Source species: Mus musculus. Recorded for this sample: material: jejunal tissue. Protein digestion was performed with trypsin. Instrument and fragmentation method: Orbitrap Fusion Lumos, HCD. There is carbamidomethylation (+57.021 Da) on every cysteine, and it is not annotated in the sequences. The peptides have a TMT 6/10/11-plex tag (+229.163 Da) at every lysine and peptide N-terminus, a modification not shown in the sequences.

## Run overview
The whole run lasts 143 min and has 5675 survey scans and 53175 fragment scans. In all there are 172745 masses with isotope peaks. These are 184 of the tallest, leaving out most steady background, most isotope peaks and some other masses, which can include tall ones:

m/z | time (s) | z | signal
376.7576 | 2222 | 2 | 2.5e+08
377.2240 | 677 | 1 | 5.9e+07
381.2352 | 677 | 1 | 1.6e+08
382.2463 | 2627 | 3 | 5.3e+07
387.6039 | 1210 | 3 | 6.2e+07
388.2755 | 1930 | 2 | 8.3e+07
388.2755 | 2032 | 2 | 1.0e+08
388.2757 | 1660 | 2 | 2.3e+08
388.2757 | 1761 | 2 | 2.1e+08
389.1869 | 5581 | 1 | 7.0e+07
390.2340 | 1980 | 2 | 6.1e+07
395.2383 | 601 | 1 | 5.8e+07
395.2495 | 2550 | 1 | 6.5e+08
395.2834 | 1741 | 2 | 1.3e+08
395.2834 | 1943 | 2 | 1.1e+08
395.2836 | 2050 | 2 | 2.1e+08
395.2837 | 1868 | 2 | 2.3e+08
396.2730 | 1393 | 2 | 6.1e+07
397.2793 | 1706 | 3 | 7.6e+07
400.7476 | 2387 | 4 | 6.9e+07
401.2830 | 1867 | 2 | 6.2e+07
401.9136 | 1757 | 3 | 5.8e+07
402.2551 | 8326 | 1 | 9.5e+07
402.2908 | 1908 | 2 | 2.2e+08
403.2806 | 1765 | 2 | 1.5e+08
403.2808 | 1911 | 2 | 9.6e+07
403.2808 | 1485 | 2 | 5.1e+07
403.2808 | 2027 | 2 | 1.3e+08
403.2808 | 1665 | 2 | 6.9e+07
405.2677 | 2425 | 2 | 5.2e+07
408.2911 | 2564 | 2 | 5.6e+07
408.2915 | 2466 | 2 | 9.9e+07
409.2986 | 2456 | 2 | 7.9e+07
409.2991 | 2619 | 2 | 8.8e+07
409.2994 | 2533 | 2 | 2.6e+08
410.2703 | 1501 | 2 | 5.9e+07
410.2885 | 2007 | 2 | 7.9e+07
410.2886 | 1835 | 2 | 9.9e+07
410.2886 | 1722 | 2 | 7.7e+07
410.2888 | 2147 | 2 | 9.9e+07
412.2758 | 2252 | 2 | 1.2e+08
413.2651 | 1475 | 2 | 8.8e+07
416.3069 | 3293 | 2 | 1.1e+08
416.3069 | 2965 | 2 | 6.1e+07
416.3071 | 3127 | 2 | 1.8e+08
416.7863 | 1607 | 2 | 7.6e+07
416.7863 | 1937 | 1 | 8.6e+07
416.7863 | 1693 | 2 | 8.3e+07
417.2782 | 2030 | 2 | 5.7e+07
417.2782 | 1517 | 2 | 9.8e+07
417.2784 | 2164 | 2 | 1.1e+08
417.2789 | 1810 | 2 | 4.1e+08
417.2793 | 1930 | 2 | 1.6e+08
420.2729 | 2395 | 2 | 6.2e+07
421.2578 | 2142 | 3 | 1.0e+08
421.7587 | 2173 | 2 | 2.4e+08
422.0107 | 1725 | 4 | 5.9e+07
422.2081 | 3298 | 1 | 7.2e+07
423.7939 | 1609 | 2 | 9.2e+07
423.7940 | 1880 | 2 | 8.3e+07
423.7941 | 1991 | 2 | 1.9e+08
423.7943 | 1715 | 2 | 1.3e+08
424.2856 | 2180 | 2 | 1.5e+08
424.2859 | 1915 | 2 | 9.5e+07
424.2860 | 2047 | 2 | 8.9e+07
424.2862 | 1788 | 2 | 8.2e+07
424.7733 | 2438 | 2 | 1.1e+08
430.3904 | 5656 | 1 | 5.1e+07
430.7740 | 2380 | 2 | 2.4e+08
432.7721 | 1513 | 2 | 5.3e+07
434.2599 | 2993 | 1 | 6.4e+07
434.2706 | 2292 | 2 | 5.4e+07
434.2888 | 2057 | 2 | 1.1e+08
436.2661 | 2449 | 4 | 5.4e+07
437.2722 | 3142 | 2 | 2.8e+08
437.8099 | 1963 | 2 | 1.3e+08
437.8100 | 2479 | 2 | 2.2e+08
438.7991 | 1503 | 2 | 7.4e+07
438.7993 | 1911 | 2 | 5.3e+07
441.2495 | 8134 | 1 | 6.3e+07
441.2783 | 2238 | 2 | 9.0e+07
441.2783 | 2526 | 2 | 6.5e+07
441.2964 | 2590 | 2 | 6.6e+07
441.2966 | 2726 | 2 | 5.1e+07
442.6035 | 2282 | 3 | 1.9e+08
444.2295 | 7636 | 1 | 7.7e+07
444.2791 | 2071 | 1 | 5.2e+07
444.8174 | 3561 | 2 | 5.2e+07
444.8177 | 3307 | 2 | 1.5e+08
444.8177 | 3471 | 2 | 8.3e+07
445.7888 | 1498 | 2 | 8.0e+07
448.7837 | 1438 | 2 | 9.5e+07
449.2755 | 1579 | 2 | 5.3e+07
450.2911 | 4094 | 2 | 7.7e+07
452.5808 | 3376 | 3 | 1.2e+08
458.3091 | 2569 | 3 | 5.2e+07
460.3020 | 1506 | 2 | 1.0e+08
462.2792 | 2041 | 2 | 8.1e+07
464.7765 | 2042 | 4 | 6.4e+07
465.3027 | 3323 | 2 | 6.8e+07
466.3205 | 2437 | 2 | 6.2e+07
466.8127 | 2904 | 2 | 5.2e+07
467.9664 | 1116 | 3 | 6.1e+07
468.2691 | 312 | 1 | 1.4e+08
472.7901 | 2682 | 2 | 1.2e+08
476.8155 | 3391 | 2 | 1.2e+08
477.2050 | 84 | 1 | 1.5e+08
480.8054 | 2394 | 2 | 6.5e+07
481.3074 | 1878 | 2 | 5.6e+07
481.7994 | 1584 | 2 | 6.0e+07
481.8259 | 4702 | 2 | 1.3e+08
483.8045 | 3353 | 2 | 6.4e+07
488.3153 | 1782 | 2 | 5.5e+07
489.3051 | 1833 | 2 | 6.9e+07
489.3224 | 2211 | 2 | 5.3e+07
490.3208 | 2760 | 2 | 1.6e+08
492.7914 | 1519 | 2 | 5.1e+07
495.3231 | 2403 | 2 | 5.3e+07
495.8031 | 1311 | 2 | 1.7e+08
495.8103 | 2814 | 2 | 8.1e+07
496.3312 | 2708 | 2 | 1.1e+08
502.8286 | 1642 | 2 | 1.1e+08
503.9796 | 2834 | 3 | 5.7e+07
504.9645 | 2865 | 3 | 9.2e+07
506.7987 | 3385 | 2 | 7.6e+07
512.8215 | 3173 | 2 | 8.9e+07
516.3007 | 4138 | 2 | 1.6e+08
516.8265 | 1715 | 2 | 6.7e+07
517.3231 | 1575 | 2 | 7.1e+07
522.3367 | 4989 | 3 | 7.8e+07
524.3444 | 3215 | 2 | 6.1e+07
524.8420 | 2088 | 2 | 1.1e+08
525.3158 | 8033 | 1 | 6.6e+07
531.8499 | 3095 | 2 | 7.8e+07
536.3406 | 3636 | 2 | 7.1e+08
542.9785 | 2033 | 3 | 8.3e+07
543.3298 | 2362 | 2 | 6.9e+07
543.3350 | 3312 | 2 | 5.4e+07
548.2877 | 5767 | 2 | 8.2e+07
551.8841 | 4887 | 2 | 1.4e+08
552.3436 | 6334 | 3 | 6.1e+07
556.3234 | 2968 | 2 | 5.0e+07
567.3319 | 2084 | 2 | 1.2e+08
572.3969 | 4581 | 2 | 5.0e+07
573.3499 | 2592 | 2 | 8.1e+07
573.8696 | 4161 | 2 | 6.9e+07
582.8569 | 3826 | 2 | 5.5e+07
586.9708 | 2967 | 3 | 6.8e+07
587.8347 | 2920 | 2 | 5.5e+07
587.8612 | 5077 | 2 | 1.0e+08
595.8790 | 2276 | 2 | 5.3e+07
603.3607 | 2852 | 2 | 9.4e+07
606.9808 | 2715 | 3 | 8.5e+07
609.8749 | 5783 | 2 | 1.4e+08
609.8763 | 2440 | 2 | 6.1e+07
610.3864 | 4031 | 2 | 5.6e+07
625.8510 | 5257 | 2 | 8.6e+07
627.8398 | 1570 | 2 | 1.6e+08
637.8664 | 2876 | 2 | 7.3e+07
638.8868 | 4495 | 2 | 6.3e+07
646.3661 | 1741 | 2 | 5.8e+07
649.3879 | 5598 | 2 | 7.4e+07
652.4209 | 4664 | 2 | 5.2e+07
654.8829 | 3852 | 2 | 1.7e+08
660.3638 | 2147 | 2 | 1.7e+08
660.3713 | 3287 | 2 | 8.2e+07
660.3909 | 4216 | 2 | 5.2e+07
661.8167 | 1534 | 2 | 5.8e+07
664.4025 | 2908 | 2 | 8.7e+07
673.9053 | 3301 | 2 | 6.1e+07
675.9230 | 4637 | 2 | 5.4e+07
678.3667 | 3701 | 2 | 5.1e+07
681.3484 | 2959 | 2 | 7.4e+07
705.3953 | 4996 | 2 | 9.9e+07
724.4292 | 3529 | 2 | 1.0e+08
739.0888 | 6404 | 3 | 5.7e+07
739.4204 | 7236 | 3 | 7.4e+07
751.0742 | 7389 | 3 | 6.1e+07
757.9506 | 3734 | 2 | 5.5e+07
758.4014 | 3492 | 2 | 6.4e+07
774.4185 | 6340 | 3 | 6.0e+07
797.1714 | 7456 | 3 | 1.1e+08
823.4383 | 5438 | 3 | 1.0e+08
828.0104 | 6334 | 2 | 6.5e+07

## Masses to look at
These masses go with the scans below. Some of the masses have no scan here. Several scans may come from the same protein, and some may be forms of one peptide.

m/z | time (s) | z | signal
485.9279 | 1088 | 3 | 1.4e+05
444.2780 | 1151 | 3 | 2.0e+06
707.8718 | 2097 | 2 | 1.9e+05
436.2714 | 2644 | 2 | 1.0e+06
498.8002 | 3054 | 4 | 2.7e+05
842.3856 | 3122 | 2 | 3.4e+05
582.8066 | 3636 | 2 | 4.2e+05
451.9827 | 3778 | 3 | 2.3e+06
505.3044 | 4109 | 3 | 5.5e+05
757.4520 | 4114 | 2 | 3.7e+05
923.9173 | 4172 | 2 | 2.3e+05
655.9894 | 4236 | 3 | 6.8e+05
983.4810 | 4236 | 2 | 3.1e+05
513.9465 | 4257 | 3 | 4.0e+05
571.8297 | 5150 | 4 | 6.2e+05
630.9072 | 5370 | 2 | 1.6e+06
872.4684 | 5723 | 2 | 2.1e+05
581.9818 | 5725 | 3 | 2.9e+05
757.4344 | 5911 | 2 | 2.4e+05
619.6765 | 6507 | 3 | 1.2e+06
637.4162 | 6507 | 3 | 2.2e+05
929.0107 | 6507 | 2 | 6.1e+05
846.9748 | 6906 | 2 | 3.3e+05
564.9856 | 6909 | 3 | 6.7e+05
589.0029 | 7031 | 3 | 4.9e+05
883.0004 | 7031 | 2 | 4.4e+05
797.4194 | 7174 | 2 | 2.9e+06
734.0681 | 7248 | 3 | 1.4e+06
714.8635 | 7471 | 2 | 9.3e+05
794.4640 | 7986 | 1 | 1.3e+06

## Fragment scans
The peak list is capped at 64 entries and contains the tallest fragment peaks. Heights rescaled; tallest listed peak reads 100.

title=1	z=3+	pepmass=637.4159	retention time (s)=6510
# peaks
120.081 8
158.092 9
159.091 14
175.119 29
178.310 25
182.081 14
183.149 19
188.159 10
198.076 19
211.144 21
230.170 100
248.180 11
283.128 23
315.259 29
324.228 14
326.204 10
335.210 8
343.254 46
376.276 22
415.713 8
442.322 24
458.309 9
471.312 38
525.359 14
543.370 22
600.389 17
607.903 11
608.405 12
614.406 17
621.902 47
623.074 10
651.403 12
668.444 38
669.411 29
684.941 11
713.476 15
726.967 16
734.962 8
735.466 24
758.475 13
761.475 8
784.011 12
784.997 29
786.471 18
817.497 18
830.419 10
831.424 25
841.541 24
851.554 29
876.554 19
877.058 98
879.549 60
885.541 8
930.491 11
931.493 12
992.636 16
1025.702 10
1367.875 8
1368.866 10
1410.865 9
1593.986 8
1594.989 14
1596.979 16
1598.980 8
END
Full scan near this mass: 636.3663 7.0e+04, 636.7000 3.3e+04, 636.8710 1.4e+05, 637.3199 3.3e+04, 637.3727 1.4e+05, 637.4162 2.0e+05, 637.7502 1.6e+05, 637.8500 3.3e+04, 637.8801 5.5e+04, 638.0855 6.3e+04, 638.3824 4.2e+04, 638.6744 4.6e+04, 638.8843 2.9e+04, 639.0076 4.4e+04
Peak annotations:
158.09,y1-NH3
159.09,W immonium
175.12,y1
230.17,intact tag
315.26,a1
324.23,internal PII
343.25,b1
442.32,b2
458.31,y4
525.36,b3-H2O
543.37,b3
600.39,b4
621.90,b7++
668.44,y6
726.97,b9++
734.96,y11++
758.48,a5
786.47,b5
885.54,b6
1025.70,y7
1367.88,y10
Peptide call: LVTGWVKPIIIGR 99%

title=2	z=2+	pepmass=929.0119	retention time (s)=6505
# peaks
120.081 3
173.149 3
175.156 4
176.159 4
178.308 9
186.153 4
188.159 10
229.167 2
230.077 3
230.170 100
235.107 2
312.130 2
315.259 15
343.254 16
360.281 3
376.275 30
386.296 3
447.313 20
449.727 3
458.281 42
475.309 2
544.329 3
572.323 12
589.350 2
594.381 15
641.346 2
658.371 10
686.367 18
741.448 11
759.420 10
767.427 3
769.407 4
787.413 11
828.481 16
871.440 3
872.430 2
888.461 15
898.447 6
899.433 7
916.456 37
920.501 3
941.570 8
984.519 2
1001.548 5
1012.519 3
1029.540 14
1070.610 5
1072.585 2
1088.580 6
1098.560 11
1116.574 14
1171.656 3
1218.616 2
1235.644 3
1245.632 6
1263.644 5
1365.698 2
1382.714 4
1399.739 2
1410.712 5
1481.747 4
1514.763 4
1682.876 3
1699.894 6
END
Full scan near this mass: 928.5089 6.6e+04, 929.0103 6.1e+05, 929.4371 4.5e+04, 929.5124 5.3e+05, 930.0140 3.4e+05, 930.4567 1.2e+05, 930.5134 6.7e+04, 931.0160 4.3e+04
Peak annotations:
120.08,F immonium
230.08,internal DN
230.17,intact tag
235.11,internal SF
315.26,a1
343.25,b1
376.28,y1
447.31,y2
458.28,b2
544.33,a3
572.32,b3
594.38,y3
658.37,a4
686.37,b4
741.45,y4
759.42,a5
769.41,b5-H2O
787.41,b5
828.48,y5
888.46,a6
898.45,b6-H2O
899.43,b6-NH3
916.46,b6
920.50,prec-NH3++
941.57,y6
1001.55,a7
1012.52,b7-NH3
1029.54,b7
1070.61,y7
1088.58,a8
1098.56,b8-H2O
1116.57,b8
1171.66,y8
1235.64,a9
1245.63,b9-H2O
1263.64,b9
1382.71,y10-NH3
1399.74,y10
1410.71,b10
1481.75,b11
1514.76,y11
Peptide call: LDNNTELSFFAK 99%

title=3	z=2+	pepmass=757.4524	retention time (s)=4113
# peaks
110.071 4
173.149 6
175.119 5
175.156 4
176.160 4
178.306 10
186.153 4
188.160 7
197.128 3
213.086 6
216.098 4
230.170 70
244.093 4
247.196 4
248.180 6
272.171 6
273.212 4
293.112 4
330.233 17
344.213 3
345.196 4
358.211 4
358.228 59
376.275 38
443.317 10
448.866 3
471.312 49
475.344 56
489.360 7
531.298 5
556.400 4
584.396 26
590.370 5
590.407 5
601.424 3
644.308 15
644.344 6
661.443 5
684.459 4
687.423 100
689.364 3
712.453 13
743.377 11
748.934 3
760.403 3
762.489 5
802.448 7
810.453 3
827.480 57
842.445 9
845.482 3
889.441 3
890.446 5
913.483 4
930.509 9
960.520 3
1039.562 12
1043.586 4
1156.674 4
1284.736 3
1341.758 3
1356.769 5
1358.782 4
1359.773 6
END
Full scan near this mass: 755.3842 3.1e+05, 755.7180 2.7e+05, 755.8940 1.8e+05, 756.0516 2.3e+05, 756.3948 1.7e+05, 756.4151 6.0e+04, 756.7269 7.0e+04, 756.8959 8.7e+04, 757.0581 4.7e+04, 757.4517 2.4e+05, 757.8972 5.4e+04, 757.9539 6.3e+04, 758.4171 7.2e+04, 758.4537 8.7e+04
Peak annotations:
213.09,internal DP
216.10,internal QD-CO
230.17,intact tag
244.09,internal QD
330.23,a1
344.21,y4++
358.23,b1
376.28,y1
443.32,a2
471.31,b2
475.34,y2
556.40,a3
584.40,b3
590.37,y3
684.46,a4
687.42,y4
712.45,b4
748.93,prec-NH3++
802.45,y5
810.45,b5-NH3
827.48,b5
913.48,y6-NH3
930.51,y6
1039.56,b7
1043.59,y7
1156.67,y8
Peptide call: QLIQDPDVK 99%

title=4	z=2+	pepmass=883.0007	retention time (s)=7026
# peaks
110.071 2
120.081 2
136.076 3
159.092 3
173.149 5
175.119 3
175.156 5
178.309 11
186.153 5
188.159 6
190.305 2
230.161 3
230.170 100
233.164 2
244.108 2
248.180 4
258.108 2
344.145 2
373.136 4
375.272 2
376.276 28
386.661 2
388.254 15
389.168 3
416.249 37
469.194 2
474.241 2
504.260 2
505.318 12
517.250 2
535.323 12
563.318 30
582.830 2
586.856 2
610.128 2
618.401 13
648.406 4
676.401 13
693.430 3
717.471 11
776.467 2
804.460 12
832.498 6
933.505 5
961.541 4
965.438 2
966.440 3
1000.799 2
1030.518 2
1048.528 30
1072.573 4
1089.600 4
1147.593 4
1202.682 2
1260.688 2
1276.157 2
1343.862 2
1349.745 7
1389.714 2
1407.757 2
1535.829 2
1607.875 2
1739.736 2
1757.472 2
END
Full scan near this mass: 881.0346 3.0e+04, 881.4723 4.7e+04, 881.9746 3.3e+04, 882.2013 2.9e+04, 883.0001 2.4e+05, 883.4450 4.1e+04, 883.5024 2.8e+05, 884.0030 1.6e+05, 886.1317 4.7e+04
Peak annotations:
120.08,F immonium
159.09,W immonium
230.17,intact tag
258.11,internal QE
344.15,internal EDV
373.14,internal QED
376.28,y1
388.25,a1
416.25,b1
505.32,y2
535.32,a2
563.32,b2
618.40,y3
648.41,a3
676.40,b3
717.47,y4
776.47,a4
804.46,b4
832.50,y5
933.51,b5
961.54,y6
1030.52,b6-H2O
1048.53,b6
1072.57,y7-NH3
1089.60,y7
1147.59,b7
1202.68,y8
1260.69,b8
1349.75,y9
1389.71,b9
Peptide call: WFLQEDVLEK 99%

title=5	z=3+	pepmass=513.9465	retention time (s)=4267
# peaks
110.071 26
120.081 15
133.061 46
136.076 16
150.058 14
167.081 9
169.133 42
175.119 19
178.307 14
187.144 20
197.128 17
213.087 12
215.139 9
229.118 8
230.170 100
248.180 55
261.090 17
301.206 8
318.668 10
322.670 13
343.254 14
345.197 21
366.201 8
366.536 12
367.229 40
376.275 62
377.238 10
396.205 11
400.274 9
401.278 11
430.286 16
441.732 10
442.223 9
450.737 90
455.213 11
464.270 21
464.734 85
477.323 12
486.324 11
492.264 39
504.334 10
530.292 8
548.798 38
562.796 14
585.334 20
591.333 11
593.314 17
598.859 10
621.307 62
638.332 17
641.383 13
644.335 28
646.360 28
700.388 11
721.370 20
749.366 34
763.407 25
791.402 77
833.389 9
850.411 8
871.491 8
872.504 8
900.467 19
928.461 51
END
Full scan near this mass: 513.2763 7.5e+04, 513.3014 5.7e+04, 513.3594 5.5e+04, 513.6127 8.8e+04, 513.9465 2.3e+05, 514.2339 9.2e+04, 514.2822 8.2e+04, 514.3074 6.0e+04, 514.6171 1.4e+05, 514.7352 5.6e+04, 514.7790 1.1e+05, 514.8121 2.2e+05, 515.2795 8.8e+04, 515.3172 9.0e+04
Peak annotations:
110.07,H immonium
120.08,F immonium
133.06,y1
136.08,Y immonium
229.12,y2-NH3
230.17,intact tag
322.67,b3++
367.23,b1
396.21,b4++
464.73,b5++
530.29,b2
562.80,b7++
644.34,b3
763.41,a4
791.40,b4
900.47,a5
928.46,b5
Peptide call: HYNFHPVIGLN 99%

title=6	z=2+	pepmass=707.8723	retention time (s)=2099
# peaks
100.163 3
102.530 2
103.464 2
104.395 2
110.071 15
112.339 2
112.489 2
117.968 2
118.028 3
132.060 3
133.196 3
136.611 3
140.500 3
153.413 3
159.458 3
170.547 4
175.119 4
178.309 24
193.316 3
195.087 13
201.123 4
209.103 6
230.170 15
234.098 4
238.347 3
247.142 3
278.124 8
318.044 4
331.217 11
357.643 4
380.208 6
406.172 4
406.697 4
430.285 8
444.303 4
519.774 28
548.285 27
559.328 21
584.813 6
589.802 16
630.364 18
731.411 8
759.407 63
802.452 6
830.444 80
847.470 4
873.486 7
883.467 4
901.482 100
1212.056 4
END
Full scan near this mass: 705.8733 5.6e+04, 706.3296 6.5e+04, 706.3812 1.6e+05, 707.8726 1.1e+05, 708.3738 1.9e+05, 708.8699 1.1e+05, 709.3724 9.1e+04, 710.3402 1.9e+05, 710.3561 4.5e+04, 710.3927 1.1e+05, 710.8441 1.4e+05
Peak annotations:
110.07,H immonium
195.09,internal HG
201.12,y2-H2O
209.10,internal AH
230.17,intact tag
331.22,b1
430.29,b2
519.77,b8++
548.29,b9++
559.33,b3
589.80,b10-H2O++
630.36,b4
731.41,a5
759.41,b5
802.45,a6
830.44,b6
873.49,a7
883.47,b7-H2O
901.48,b7
Peptide call: TVEAEAAHGTVT 99%

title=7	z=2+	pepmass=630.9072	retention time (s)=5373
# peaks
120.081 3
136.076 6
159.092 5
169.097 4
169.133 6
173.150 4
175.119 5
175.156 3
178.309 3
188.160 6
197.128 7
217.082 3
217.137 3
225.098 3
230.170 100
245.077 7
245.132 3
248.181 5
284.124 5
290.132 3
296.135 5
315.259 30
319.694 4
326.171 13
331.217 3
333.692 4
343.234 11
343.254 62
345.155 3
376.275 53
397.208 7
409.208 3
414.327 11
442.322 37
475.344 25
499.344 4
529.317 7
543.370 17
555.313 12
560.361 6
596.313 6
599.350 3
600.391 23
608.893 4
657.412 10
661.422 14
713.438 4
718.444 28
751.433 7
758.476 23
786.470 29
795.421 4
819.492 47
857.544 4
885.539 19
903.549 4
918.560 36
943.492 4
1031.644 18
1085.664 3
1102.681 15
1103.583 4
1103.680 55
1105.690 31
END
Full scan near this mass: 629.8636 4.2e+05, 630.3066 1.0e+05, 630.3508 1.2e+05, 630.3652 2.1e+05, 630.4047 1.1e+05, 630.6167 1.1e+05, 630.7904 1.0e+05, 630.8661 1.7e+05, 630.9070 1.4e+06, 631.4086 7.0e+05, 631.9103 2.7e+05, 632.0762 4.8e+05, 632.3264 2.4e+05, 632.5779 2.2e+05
Relative to scan 1, the neutral mass is about 649.43 Da lighter. Shared peaks include scan 1's b1, b2, b3, b4, b5 and b6. Moved by the same mass: that scan's y7 to 376.28 (y1 here), y10 to 718.44 (y4 here).
Peak annotations:
159.09,W immonium
230.17,intact tag
315.26,a1
343.25,b1
345.16,internal TGW
376.28,y1
414.33,a2
442.32,b2
475.34,y2
543.37,b3
600.39,b4
661.42,y3
718.44,y4
758.48,a5
786.47,b5
819.49,y5
857.54,a6
885.54,b6
918.56,y6
Peptide call: LVTGWVK 99%

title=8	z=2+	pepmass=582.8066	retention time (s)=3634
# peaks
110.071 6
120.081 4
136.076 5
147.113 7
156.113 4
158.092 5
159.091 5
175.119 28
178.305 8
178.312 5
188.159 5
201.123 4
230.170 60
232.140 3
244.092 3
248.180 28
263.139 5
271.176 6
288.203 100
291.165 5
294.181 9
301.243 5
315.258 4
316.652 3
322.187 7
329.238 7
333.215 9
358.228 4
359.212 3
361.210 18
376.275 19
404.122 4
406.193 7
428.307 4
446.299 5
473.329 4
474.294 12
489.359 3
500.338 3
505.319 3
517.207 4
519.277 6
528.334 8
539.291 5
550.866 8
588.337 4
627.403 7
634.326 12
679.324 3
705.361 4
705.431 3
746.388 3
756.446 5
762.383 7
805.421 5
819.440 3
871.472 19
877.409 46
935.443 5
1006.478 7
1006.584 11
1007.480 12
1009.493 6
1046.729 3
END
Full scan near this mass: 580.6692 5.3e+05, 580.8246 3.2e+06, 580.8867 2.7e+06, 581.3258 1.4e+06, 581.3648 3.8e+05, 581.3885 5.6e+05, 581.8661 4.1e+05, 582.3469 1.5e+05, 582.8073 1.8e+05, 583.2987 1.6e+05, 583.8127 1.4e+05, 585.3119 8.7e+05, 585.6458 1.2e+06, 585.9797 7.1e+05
Peak annotations:
158.09,y1-NH3
175.12,y1
230.17,intact tag
244.09,internal AGD
271.18,y2-NH3
288.20,y2
333.22,a1
361.21,b1
404.12,internal CAGD
446.30,a2
474.29,b2
634.33,b3
705.36,b4
762.38,b5
877.41,b6
Peptide call: MICAGDLR 99%

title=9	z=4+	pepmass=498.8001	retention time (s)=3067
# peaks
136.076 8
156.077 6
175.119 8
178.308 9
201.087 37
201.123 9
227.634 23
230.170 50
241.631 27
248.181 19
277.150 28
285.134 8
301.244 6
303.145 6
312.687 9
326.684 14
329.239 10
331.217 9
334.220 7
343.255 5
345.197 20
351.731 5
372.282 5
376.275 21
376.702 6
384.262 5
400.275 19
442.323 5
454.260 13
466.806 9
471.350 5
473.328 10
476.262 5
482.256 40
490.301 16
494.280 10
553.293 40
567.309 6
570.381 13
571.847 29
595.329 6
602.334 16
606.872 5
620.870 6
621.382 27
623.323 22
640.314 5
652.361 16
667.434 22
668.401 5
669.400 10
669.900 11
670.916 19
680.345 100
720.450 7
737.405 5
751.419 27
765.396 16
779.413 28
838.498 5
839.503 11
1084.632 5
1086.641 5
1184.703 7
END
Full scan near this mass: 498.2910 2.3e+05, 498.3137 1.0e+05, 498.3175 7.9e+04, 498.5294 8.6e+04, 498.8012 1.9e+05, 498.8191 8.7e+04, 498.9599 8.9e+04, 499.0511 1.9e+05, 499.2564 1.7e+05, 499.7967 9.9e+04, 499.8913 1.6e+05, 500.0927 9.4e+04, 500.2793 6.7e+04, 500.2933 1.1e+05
Peak annotations:
136.08,Y immonium
230.17,intact tag
241.63,b2++
277.15,b3++
326.68,b4++
334.22,y4++
345.20,b1
376.28,y1
454.26,b7++
473.33,y2
476.26,internal GVYR
482.26,b2
553.29,b3
570.38,y3
571.85,y8++
621.38,y9++
652.36,b4
667.43,y4
670.92,y10++
720.45,y11++
Peptide call: DHAVVVGVYRPPPK 99%

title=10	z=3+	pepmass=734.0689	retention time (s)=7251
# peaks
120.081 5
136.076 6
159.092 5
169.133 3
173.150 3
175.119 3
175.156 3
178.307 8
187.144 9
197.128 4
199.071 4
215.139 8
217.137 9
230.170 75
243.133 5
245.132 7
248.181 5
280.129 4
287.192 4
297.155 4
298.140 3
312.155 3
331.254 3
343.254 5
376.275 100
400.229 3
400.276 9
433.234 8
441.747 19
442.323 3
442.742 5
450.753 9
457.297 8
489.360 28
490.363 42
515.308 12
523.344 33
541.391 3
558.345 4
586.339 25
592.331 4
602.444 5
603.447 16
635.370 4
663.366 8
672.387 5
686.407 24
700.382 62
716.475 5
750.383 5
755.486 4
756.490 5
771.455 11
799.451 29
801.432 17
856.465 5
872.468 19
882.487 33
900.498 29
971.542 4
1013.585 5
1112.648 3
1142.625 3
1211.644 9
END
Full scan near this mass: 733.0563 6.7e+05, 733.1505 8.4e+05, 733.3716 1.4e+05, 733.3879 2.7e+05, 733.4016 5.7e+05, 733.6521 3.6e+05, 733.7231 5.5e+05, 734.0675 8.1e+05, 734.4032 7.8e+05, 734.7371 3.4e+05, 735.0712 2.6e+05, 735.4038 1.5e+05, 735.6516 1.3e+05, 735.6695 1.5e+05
Peak annotations:
120.08,F immonium
136.08,Y immonium
187.14,internal TI-CO
197.13,internal TI-H2O
215.14,internal TI
230.17,intact tag
243.13,internal IE
287.19,b1
376.28,y1
400.28,b2
457.30,b3
523.34,y2
558.35,a4
586.34,b4
672.39,a5
686.41,y3
700.38,b5
771.46,a6
799.45,b6
801.43,y4
872.47,y5
882.49,b7-H2O
900.50,b7
971.54,y6
1013.59,b8
1142.63,b9
1211.64,b10-H2O
Peptide call: GLGENVTIESVADYFK 99%

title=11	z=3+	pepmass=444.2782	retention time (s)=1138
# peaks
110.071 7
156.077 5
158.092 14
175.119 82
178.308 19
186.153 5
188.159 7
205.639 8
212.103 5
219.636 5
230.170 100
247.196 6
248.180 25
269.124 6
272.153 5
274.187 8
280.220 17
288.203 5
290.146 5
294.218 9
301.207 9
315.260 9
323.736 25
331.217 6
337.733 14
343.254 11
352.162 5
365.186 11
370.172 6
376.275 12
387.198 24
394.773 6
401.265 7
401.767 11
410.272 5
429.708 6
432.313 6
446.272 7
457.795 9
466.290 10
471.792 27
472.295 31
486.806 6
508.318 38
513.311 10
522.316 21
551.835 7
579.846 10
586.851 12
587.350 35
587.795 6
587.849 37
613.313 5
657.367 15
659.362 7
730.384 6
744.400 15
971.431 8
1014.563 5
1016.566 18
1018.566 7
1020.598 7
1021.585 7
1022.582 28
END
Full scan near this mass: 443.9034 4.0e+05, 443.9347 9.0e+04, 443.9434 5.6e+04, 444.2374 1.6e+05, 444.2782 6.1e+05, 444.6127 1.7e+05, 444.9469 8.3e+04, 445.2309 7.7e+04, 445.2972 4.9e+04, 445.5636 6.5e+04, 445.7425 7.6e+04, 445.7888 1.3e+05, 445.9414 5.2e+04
Peak annotations:
158.09,y1-NH3
175.12,y1
230.17,intact tag
269.12,internal PNG
288.20,y2
294.22,b1++
337.73,b2++
370.17,internal PNGT
446.27,y4
471.79,b5++
472.30,b5++ iso1
513.31,b6-H2O++
522.32,b6++
657.37,y6
744.40,y7
Peptide call: KSPNGTIR 99%

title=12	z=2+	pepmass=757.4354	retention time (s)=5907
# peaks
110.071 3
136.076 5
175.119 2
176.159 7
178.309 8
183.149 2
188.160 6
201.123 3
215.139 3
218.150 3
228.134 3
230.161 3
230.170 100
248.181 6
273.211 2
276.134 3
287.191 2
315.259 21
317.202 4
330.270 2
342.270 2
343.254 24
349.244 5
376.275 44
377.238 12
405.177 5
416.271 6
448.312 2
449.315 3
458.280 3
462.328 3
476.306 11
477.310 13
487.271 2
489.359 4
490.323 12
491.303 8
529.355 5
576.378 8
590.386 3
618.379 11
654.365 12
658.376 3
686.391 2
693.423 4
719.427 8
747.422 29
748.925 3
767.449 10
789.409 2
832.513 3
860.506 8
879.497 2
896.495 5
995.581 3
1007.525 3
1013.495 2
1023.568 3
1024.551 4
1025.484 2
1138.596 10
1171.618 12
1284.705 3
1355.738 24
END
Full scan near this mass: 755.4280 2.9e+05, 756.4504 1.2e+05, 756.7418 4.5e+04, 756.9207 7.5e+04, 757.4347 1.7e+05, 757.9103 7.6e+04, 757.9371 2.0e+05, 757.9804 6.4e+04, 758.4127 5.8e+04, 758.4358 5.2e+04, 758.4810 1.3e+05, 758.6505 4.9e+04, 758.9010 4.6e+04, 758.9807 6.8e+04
Peak annotations:
136.08,Y immonium
230.17,intact tag
276.13,internal FQ
315.26,a1
343.25,b1
376.28,y1
405.18,internal FQE
462.33,a2
490.32,b2
491.30,y2
590.39,a3
618.38,b3
654.37,y3
719.43,a4
747.42,b4
748.93,prec-NH3++
767.45,y4
832.51,a5
860.51,b5
896.50,y5
995.58,a6
1007.53,y6-NH3
1023.57,b6
1024.55,y6
1138.60,b7
1171.62,y7
Peptide call: IFQEIYDK 99%

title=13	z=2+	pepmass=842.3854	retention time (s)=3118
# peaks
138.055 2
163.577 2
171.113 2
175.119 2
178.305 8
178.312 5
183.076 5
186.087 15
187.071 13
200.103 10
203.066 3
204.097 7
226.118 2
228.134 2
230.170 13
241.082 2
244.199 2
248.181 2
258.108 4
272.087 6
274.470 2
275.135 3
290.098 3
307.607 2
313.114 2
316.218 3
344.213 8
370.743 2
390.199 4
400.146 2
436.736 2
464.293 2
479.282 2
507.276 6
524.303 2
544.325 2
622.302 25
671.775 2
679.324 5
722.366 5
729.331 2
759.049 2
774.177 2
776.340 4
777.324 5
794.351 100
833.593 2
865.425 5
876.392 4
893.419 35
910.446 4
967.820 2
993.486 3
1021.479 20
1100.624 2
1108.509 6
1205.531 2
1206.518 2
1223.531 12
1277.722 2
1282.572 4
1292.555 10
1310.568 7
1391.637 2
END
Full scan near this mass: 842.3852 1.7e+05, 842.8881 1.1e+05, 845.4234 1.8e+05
Peak annotations:
171.11,internal VA
186.09,y2-H2O
187.07,y2-NH3
200.10,internal AQ
203.07,internal SD
204.10,y2
228.13,internal VQ
230.17,intact tag
258.11,y3-NH3
272.09,internal SDS-H2O
275.14,y3
290.10,internal SDS
316.22,a1
344.21,b1
479.28,a2
507.28,b2
622.30,b3
679.32,b4
776.34,b5-H2O
777.32,b5-NH3
794.35,b5
865.43,a6
876.39,b6-NH3
893.42,b6
993.49,a7
1021.48,b7
1108.51,b8
1205.53,b9-H2O
1206.52,b9-NH3
1223.53,b9
1282.57,a10
1292.56,b10-H2O
1310.57,b10
1391.64,b11-H2O
Peptide call: NYDGDVQSDSVAQG 99%

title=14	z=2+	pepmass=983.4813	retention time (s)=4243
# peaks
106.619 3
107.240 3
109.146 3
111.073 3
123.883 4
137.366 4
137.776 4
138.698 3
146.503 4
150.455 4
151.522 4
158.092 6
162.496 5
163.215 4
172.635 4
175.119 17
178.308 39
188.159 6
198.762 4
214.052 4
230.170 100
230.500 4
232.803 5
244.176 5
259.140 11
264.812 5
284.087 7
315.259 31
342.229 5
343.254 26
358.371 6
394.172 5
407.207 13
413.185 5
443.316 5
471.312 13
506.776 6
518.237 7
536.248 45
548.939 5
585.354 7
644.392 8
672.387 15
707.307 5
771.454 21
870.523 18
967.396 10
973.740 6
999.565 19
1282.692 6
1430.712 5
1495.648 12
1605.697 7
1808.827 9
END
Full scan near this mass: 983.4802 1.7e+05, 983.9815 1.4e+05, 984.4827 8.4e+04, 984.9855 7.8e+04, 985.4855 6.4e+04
Peak annotations:
158.09,y1-NH3
175.12,y1
230.17,intact tag
259.14,y2-NH3
315.26,a1
343.25,b1
407.21,y3
443.32,a2
471.31,b2
518.24,y4-H2O
536.25,y4
585.35,b4
644.39,a5
672.39,b5
771.45,b6
870.52,b7
967.40,y8
999.57,b8
1430.71,b12
1495.65,y14
1605.70,y15-H2O
Peptide call: IQGGSVVEMQGDEMTR 99%

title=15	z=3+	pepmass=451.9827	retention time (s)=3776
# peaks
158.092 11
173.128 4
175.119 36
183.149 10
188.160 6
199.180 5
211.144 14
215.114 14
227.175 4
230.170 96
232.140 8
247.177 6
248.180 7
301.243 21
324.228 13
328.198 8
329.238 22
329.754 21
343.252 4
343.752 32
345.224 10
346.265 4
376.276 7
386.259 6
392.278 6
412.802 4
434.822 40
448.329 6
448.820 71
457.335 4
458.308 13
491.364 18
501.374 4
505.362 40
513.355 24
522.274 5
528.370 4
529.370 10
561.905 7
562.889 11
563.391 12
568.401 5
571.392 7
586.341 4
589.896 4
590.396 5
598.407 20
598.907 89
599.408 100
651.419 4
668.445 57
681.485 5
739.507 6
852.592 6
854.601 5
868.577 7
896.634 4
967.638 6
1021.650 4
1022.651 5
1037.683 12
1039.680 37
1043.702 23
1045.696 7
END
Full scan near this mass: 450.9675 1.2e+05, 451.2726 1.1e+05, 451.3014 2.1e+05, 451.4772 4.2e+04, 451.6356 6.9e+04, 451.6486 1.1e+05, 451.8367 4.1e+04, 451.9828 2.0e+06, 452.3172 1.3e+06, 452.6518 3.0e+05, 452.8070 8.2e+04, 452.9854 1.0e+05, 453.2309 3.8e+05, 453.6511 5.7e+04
Relative to scan 1, the neutral mass is about 556.30 Da lighter. Shared peaks include that scan's y1, y4 and y6. Moved by the same mass, divided by the ion's charge: scan 1's b6 to 329.24 (b1 here), b7++ to 343.75 (b2++ here), b9++ to 448.82 (b4++ here).
Peak annotations:
158.09,y1-NH3
175.12,y1
215.11,y2-NH3
230.17,intact tag
232.14,y2
301.24,a1
324.23,internal PII
328.20,y3-NH3
329.24,b1
343.75,b2++
345.22,y3
392.28,b3++
448.82,b4++
458.31,y4
505.36,b5++
513.36,y7++
561.91,b6++
568.40,internal KPI
571.39,y5
651.42,y6-NH3
668.45,y6
681.49,internal KPII
896.63,b4
Peptide call: VKPIIIGR 99%

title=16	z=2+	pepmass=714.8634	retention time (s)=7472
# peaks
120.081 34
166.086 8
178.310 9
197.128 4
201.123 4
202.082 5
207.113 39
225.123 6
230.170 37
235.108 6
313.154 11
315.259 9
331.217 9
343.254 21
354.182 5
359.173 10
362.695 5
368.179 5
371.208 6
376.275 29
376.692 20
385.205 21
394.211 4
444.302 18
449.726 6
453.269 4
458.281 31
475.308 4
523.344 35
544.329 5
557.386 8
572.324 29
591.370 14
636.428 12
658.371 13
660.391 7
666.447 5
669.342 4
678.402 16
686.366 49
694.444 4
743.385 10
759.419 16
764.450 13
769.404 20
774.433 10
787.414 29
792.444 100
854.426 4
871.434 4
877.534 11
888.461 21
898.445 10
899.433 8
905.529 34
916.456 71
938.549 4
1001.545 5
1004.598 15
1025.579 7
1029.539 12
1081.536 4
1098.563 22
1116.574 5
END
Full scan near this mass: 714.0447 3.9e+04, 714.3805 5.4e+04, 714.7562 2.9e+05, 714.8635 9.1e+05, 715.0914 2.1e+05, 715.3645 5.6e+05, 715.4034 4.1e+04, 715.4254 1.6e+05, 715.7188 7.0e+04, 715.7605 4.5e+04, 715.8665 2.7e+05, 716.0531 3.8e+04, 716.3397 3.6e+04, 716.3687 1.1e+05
Relative to scan 2, this peptide measures about 428.30 Da lighter. Recurring here: scan 2's b1, b2, b3, b4, b5, b6, b7 and b8. Shifted by that mass: that scan's y3 to 166.09 (y1 here), y4 to 313.15 (y2 here).
Peak annotations:
120.08,F immonium
166.09,y1
230.17,intact tag
313.15,y2
315.26,a1
343.25,b1
458.28,b2
544.33,a3
572.32,b3
658.37,a4
669.34,b4-NH3
686.37,b4
759.42,a5
769.40,b5-H2O
787.41,b5
888.46,a6
898.45,b6-H2O
899.43,b6-NH3
916.46,b6
1001.55,a7
1029.54,b7
1098.56,b8-H2O
1116.57,b8
Peptide call: LDNNTELSFF 99%

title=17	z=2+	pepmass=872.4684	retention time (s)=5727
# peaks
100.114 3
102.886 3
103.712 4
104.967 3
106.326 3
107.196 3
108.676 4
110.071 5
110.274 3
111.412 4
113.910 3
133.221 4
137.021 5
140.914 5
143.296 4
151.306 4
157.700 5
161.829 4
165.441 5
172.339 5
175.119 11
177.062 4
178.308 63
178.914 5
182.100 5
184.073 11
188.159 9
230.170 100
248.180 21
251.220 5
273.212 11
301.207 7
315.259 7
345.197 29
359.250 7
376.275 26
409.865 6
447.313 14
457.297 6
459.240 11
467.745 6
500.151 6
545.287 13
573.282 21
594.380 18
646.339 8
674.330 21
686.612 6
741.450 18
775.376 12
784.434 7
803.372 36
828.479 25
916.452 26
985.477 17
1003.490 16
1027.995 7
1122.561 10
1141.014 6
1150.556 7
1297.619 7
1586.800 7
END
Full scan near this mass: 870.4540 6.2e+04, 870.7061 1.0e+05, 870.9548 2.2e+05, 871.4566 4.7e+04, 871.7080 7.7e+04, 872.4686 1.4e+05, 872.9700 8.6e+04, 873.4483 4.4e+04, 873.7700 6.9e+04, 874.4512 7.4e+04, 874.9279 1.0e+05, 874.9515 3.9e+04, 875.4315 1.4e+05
Relative to scan 2, this peptide measures about 113.09 Da lighter. The peaks in common include scan 2's y1, y2, y3, y4 and y5. Moved by the same mass: that scan's b2 to 345.20 (b1 here), b3 to 459.24 (b2 here), b4 to 573.28 (b3 here), b5 to 674.33 (b4 here), b6 to 803.37 (b5 here).
Peak annotations:
230.17,intact tag
345.20,b1
359.25,y1-NH3
376.28,y1
447.31,y2
459.24,b2
545.29,a3
573.28,b3
594.38,y3
646.34,a4
674.33,b4
741.45,y4
775.38,a5
803.37,b5
828.48,y5
916.45,b6
985.48,b7-H2O
1003.49,b7
1122.56,a8
1150.56,b8
1297.62,b9
Peptide call: DNNTELSFFAK 99%

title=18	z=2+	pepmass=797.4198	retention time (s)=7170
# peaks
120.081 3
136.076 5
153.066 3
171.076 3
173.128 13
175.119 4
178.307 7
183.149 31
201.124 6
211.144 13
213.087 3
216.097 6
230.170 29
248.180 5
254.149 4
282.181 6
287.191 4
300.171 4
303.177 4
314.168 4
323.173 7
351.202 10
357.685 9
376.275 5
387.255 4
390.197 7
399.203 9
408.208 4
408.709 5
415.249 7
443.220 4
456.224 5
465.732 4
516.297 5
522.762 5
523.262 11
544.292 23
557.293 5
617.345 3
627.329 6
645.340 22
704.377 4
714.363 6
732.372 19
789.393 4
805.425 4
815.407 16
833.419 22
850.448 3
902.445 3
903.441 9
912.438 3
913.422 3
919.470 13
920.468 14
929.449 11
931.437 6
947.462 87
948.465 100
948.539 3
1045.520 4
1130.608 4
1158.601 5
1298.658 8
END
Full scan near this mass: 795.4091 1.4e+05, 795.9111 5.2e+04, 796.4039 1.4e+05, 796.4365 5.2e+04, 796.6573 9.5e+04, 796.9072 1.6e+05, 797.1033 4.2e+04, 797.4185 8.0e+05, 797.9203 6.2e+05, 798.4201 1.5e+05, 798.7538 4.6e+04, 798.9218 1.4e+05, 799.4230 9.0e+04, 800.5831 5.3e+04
Peak annotations:
120.08,F immonium
230.17,intact tag
282.18,internal PIA
287.19,b1
387.26,a2
415.25,b2
516.30,a3
544.29,b3
617.35,a4
627.33,b4-H2O
645.34,b4
704.38,a5
714.36,b5-H2O
732.37,b5
805.43,a6
815.41,b6-H2O
833.42,b6
919.47,a7
920.47,a7 iso1
929.45,b7-H2O
947.46,b7
948.47,b7 iso1
Peptide call: GQETSTNPIASIF 99%

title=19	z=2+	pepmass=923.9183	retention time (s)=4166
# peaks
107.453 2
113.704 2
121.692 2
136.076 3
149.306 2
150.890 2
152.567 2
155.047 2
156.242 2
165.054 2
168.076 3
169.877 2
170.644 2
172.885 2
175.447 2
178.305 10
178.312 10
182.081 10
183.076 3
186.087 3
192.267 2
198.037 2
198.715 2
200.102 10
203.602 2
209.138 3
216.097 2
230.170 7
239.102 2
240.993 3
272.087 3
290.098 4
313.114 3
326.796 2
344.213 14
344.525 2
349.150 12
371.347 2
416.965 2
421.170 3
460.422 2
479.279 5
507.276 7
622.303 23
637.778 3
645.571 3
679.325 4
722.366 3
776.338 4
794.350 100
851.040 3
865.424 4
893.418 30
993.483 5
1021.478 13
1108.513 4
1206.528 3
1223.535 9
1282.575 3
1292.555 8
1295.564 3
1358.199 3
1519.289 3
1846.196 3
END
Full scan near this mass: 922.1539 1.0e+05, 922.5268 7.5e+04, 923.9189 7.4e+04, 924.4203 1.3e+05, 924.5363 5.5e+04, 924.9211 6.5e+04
Relative to scan 13, this peptide measures about 163.07 Da heavier. The peaks in common include scan 13's b2, b3, b4, b5, b6, b7, b8 and b9.
Peak annotations:
136.08,Y immonium
182.08,y1
186.09,internal QG
200.10,internal AQ
216.10,internal QS
230.17,intact tag
239.10,y2
272.09,internal SDS-H2O
290.10,internal SDS
344.21,b1
349.15,y3-H2O
421.17,y4-NH3
479.28,a2
507.28,b2
622.30,b3
679.33,b4
776.34,b5-H2O
794.35,b5
865.42,a6
893.42,b6
993.48,a7
1021.48,b7
1108.51,b8
1223.54,b9
1292.56,b10-H2O
Peptide call: NYDGDVQSDSVAQGY 99%

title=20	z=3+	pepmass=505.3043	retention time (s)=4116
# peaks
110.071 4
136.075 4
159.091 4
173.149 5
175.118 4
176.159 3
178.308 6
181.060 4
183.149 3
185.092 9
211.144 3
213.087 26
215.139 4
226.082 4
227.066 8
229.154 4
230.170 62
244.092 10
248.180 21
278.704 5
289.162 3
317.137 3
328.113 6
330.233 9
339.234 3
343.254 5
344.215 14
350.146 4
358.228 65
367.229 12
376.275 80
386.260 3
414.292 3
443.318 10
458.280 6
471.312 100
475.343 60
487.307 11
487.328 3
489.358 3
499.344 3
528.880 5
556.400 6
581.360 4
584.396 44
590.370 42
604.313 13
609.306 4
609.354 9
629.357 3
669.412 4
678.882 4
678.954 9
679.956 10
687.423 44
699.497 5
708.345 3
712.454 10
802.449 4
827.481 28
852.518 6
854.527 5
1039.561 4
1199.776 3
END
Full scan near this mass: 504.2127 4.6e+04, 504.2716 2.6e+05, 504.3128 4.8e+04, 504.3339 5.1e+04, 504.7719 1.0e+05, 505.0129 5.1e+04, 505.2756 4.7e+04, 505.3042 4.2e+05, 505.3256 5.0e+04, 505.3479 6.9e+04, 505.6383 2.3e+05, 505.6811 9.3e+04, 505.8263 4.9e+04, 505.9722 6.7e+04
Same neutral mass as scan 3, in a different charge state and at about the same time. Recurring here: scan 3's b5, b7, y1, y2, y3, y4, y4++ and y5.
Peak annotations:
185.09,internal DP-CO
213.09,internal DP
230.17,intact tag
244.09,internal QD
328.11,internal DPD
330.23,a1
344.22,y4++
358.23,b1
376.28,y1
443.32,a2
471.31,b2
475.34,y2
556.40,a3
584.40,b3
590.37,y3
669.41,y4-H2O
687.42,y4
712.45,b4
802.45,y5
827.48,b5
1039.56,b7
Peptide call: QLIQDPDVK 99%

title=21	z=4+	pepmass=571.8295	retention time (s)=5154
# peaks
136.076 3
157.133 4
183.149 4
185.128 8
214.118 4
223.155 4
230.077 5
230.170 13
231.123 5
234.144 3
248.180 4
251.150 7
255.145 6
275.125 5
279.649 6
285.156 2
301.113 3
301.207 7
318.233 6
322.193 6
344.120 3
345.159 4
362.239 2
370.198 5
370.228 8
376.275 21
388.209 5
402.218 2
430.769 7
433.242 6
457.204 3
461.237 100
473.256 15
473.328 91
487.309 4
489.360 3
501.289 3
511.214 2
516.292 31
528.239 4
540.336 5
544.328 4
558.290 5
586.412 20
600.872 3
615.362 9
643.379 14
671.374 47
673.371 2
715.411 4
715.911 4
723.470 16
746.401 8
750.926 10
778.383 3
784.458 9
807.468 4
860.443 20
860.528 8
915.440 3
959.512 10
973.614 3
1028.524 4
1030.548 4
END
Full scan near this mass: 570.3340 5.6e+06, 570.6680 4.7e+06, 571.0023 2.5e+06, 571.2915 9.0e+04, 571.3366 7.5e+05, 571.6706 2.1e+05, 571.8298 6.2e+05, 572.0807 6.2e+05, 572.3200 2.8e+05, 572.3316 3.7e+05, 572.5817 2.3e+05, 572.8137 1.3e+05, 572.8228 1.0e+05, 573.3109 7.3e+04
Peak annotations:
157.13,internal LA-CO
185.13,internal LA
223.16,internal LH-CO
230.08,internal ND
230.17,intact tag
251.15,internal LH
275.13,internal HH
301.11,internal AND
301.21,b1
344.12,internal NDN
362.24,y4++
376.28,y1
388.21,internal LHH
430.77,y5++
433.24,a2
457.20,internal NDNI
461.24,b2
473.33,y2
487.31,y6++
558.29,b3
586.41,y3
600.87,y8++
643.38,a4
671.37,b4
715.41,y10++
715.91,y10++ iso1
723.47,y4
750.93,y11++
784.46,b5
807.47,y12++
860.53,y5
973.61,y6
Peptide call: ACPLLANDNILHHLPK 99%

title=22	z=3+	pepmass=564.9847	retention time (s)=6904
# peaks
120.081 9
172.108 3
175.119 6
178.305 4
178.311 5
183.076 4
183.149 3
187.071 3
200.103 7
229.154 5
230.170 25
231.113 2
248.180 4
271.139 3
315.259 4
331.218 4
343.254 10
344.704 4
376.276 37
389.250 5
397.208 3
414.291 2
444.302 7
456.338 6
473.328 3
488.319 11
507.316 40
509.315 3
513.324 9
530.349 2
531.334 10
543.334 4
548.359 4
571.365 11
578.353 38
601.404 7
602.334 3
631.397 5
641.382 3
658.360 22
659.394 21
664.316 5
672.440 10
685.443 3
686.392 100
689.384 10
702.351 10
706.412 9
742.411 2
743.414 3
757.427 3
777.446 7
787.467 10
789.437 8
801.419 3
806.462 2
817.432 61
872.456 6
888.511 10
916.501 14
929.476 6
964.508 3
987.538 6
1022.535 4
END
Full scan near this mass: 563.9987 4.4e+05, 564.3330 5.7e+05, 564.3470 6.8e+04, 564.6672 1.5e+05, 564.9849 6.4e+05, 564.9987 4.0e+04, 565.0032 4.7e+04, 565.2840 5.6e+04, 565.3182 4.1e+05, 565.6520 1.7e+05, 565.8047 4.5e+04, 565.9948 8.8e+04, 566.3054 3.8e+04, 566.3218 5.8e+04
Peak annotations:
172.11,internal AQ-CO
200.10,internal AQ
230.17,intact tag
271.14,internal AQA
315.26,a1
343.25,b1
376.28,y1
456.34,b2
507.32,y2
571.37,b3
578.35,y3
686.39,b4
689.38,y4-NH3
706.41,y4
777.45,y5
789.44,a5
817.43,b5
888.51,a6
916.50,b6
987.54,b7
Peptide call: LIDDMVAQAMK 99%

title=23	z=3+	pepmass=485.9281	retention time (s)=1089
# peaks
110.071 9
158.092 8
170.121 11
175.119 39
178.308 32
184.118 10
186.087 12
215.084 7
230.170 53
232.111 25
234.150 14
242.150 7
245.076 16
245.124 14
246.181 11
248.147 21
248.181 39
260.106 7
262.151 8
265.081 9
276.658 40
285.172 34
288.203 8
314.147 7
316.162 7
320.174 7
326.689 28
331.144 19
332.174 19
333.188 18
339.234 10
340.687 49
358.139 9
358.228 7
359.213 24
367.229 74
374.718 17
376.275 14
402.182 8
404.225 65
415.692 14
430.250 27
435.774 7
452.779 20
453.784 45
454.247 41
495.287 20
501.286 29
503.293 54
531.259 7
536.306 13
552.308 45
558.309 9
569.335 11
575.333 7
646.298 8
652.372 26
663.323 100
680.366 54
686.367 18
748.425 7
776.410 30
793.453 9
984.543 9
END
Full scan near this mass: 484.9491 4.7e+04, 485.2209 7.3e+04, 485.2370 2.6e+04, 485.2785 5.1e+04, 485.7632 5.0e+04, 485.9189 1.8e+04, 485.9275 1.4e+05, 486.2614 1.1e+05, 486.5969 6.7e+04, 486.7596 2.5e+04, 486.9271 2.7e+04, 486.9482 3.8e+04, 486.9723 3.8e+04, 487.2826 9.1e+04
Peak annotations:
110.07,H immonium
158.09,y1-NH3
175.12,y1
184.12,b1++
186.09,internal QG
230.17,intact tag
232.11,internal CV-CO
242.15,internal QI
245.12,y2-NH3
248.15,b2++
260.11,internal CV
262.15,y2
276.66,b3++
314.15,internal QGQ
316.16,y3-NH3
331.14,internal CVA
332.17,b4-NH3++
333.19,y3
339.23,a1
340.69,b4++
367.23,b1
402.18,internal QIC
404.23,y4
495.29,b2
503.29,y5
552.31,b3
646.30,y6-NH3
652.37,a4
663.32,y6
680.37,b4
776.41,y7
793.45,b5
Peptide call: HQGQICVAASR 99%

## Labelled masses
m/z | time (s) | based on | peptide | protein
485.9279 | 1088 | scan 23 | HQGQICVAASR | Aldh1a7
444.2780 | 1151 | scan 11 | KSPNGTIR | Idh1 (or a close relative)
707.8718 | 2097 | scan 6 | TVEAEAAHGTVT | Idh1
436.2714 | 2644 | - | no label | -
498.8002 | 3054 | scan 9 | DHAVVVGVYRPPPK | Fbll1 (or a close relative)
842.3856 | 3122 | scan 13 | NYDGDVQSDSVAQG | Idh1
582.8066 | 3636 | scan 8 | MICAGDLR | Gzma
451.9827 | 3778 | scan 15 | VKPIIIGR | Idh1
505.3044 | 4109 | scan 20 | QLIQDPDVK | Aadac
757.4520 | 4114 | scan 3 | QLIQDPDVK | Aadac
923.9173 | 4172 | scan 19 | NYDGDVQSDSVAQGY | Idh1
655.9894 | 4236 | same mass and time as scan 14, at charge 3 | IQGGSVVEMQGDEMTR | Idh1
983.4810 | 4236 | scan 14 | IQGGSVVEMQGDEMTR | Idh1
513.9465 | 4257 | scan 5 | HYNFHPVIGLN | Gzma
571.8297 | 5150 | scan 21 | ACPLLANDNILHHLPK | Aadac
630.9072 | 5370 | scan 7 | LVTGWVK | Idh1
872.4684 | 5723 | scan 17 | DNNTELSFFAK | Idh1
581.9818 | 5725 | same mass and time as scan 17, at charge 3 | DNNTELSFFAK | Idh1
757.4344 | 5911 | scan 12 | IFQEIYDK | Idh1
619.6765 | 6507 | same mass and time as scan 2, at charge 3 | LDNNTELSFFAK | Idh1
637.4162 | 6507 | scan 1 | LVTGWVKPIIIGR | Idh1
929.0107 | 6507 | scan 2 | LDNNTELSFFAK | Idh1
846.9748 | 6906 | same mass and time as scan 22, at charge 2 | LIDDMVAQAMK | Idh1
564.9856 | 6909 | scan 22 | LIDDMVAQAMK | Idh1
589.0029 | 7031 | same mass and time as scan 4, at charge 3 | WFLQEDVLEK | Aadac
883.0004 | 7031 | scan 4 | WFLQEDVLEK | Aadac
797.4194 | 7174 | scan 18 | GQETSTNPIASIF | Idh1
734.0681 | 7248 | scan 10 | GLGENVTIESVADYFK | Fus
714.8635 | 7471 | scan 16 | LDNNTELSFF | Idh1
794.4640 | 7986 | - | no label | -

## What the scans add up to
- Scans 1, 2, 6, 7, 11, 12, 13, 14, 15, 16, 17, 18, 19 and 22: 14 peptides of Isocitrate dehydrogenase [NADP] cytoplasmic (Idh1, O88844). These scans cover residues 5-20, 93-100, 120-132, 226-233, 250-260, 271-285, 302-313, 322-334 and 346-357 of its 414 residues. 1 of the peptides could also come from a close relative.
- Scans 3, 4, 20 and 21: 3 peptides of Arylacetamide deacetylase (Aadac, Q99PG0). These scans cover residues 165-174, 200-208 and 318-333 of its 398 residues.
- Scans 5 and 8: 2 peptides of Granzyme A (Gzma, P11032). These scans cover residues 183-201 of its 260 residues.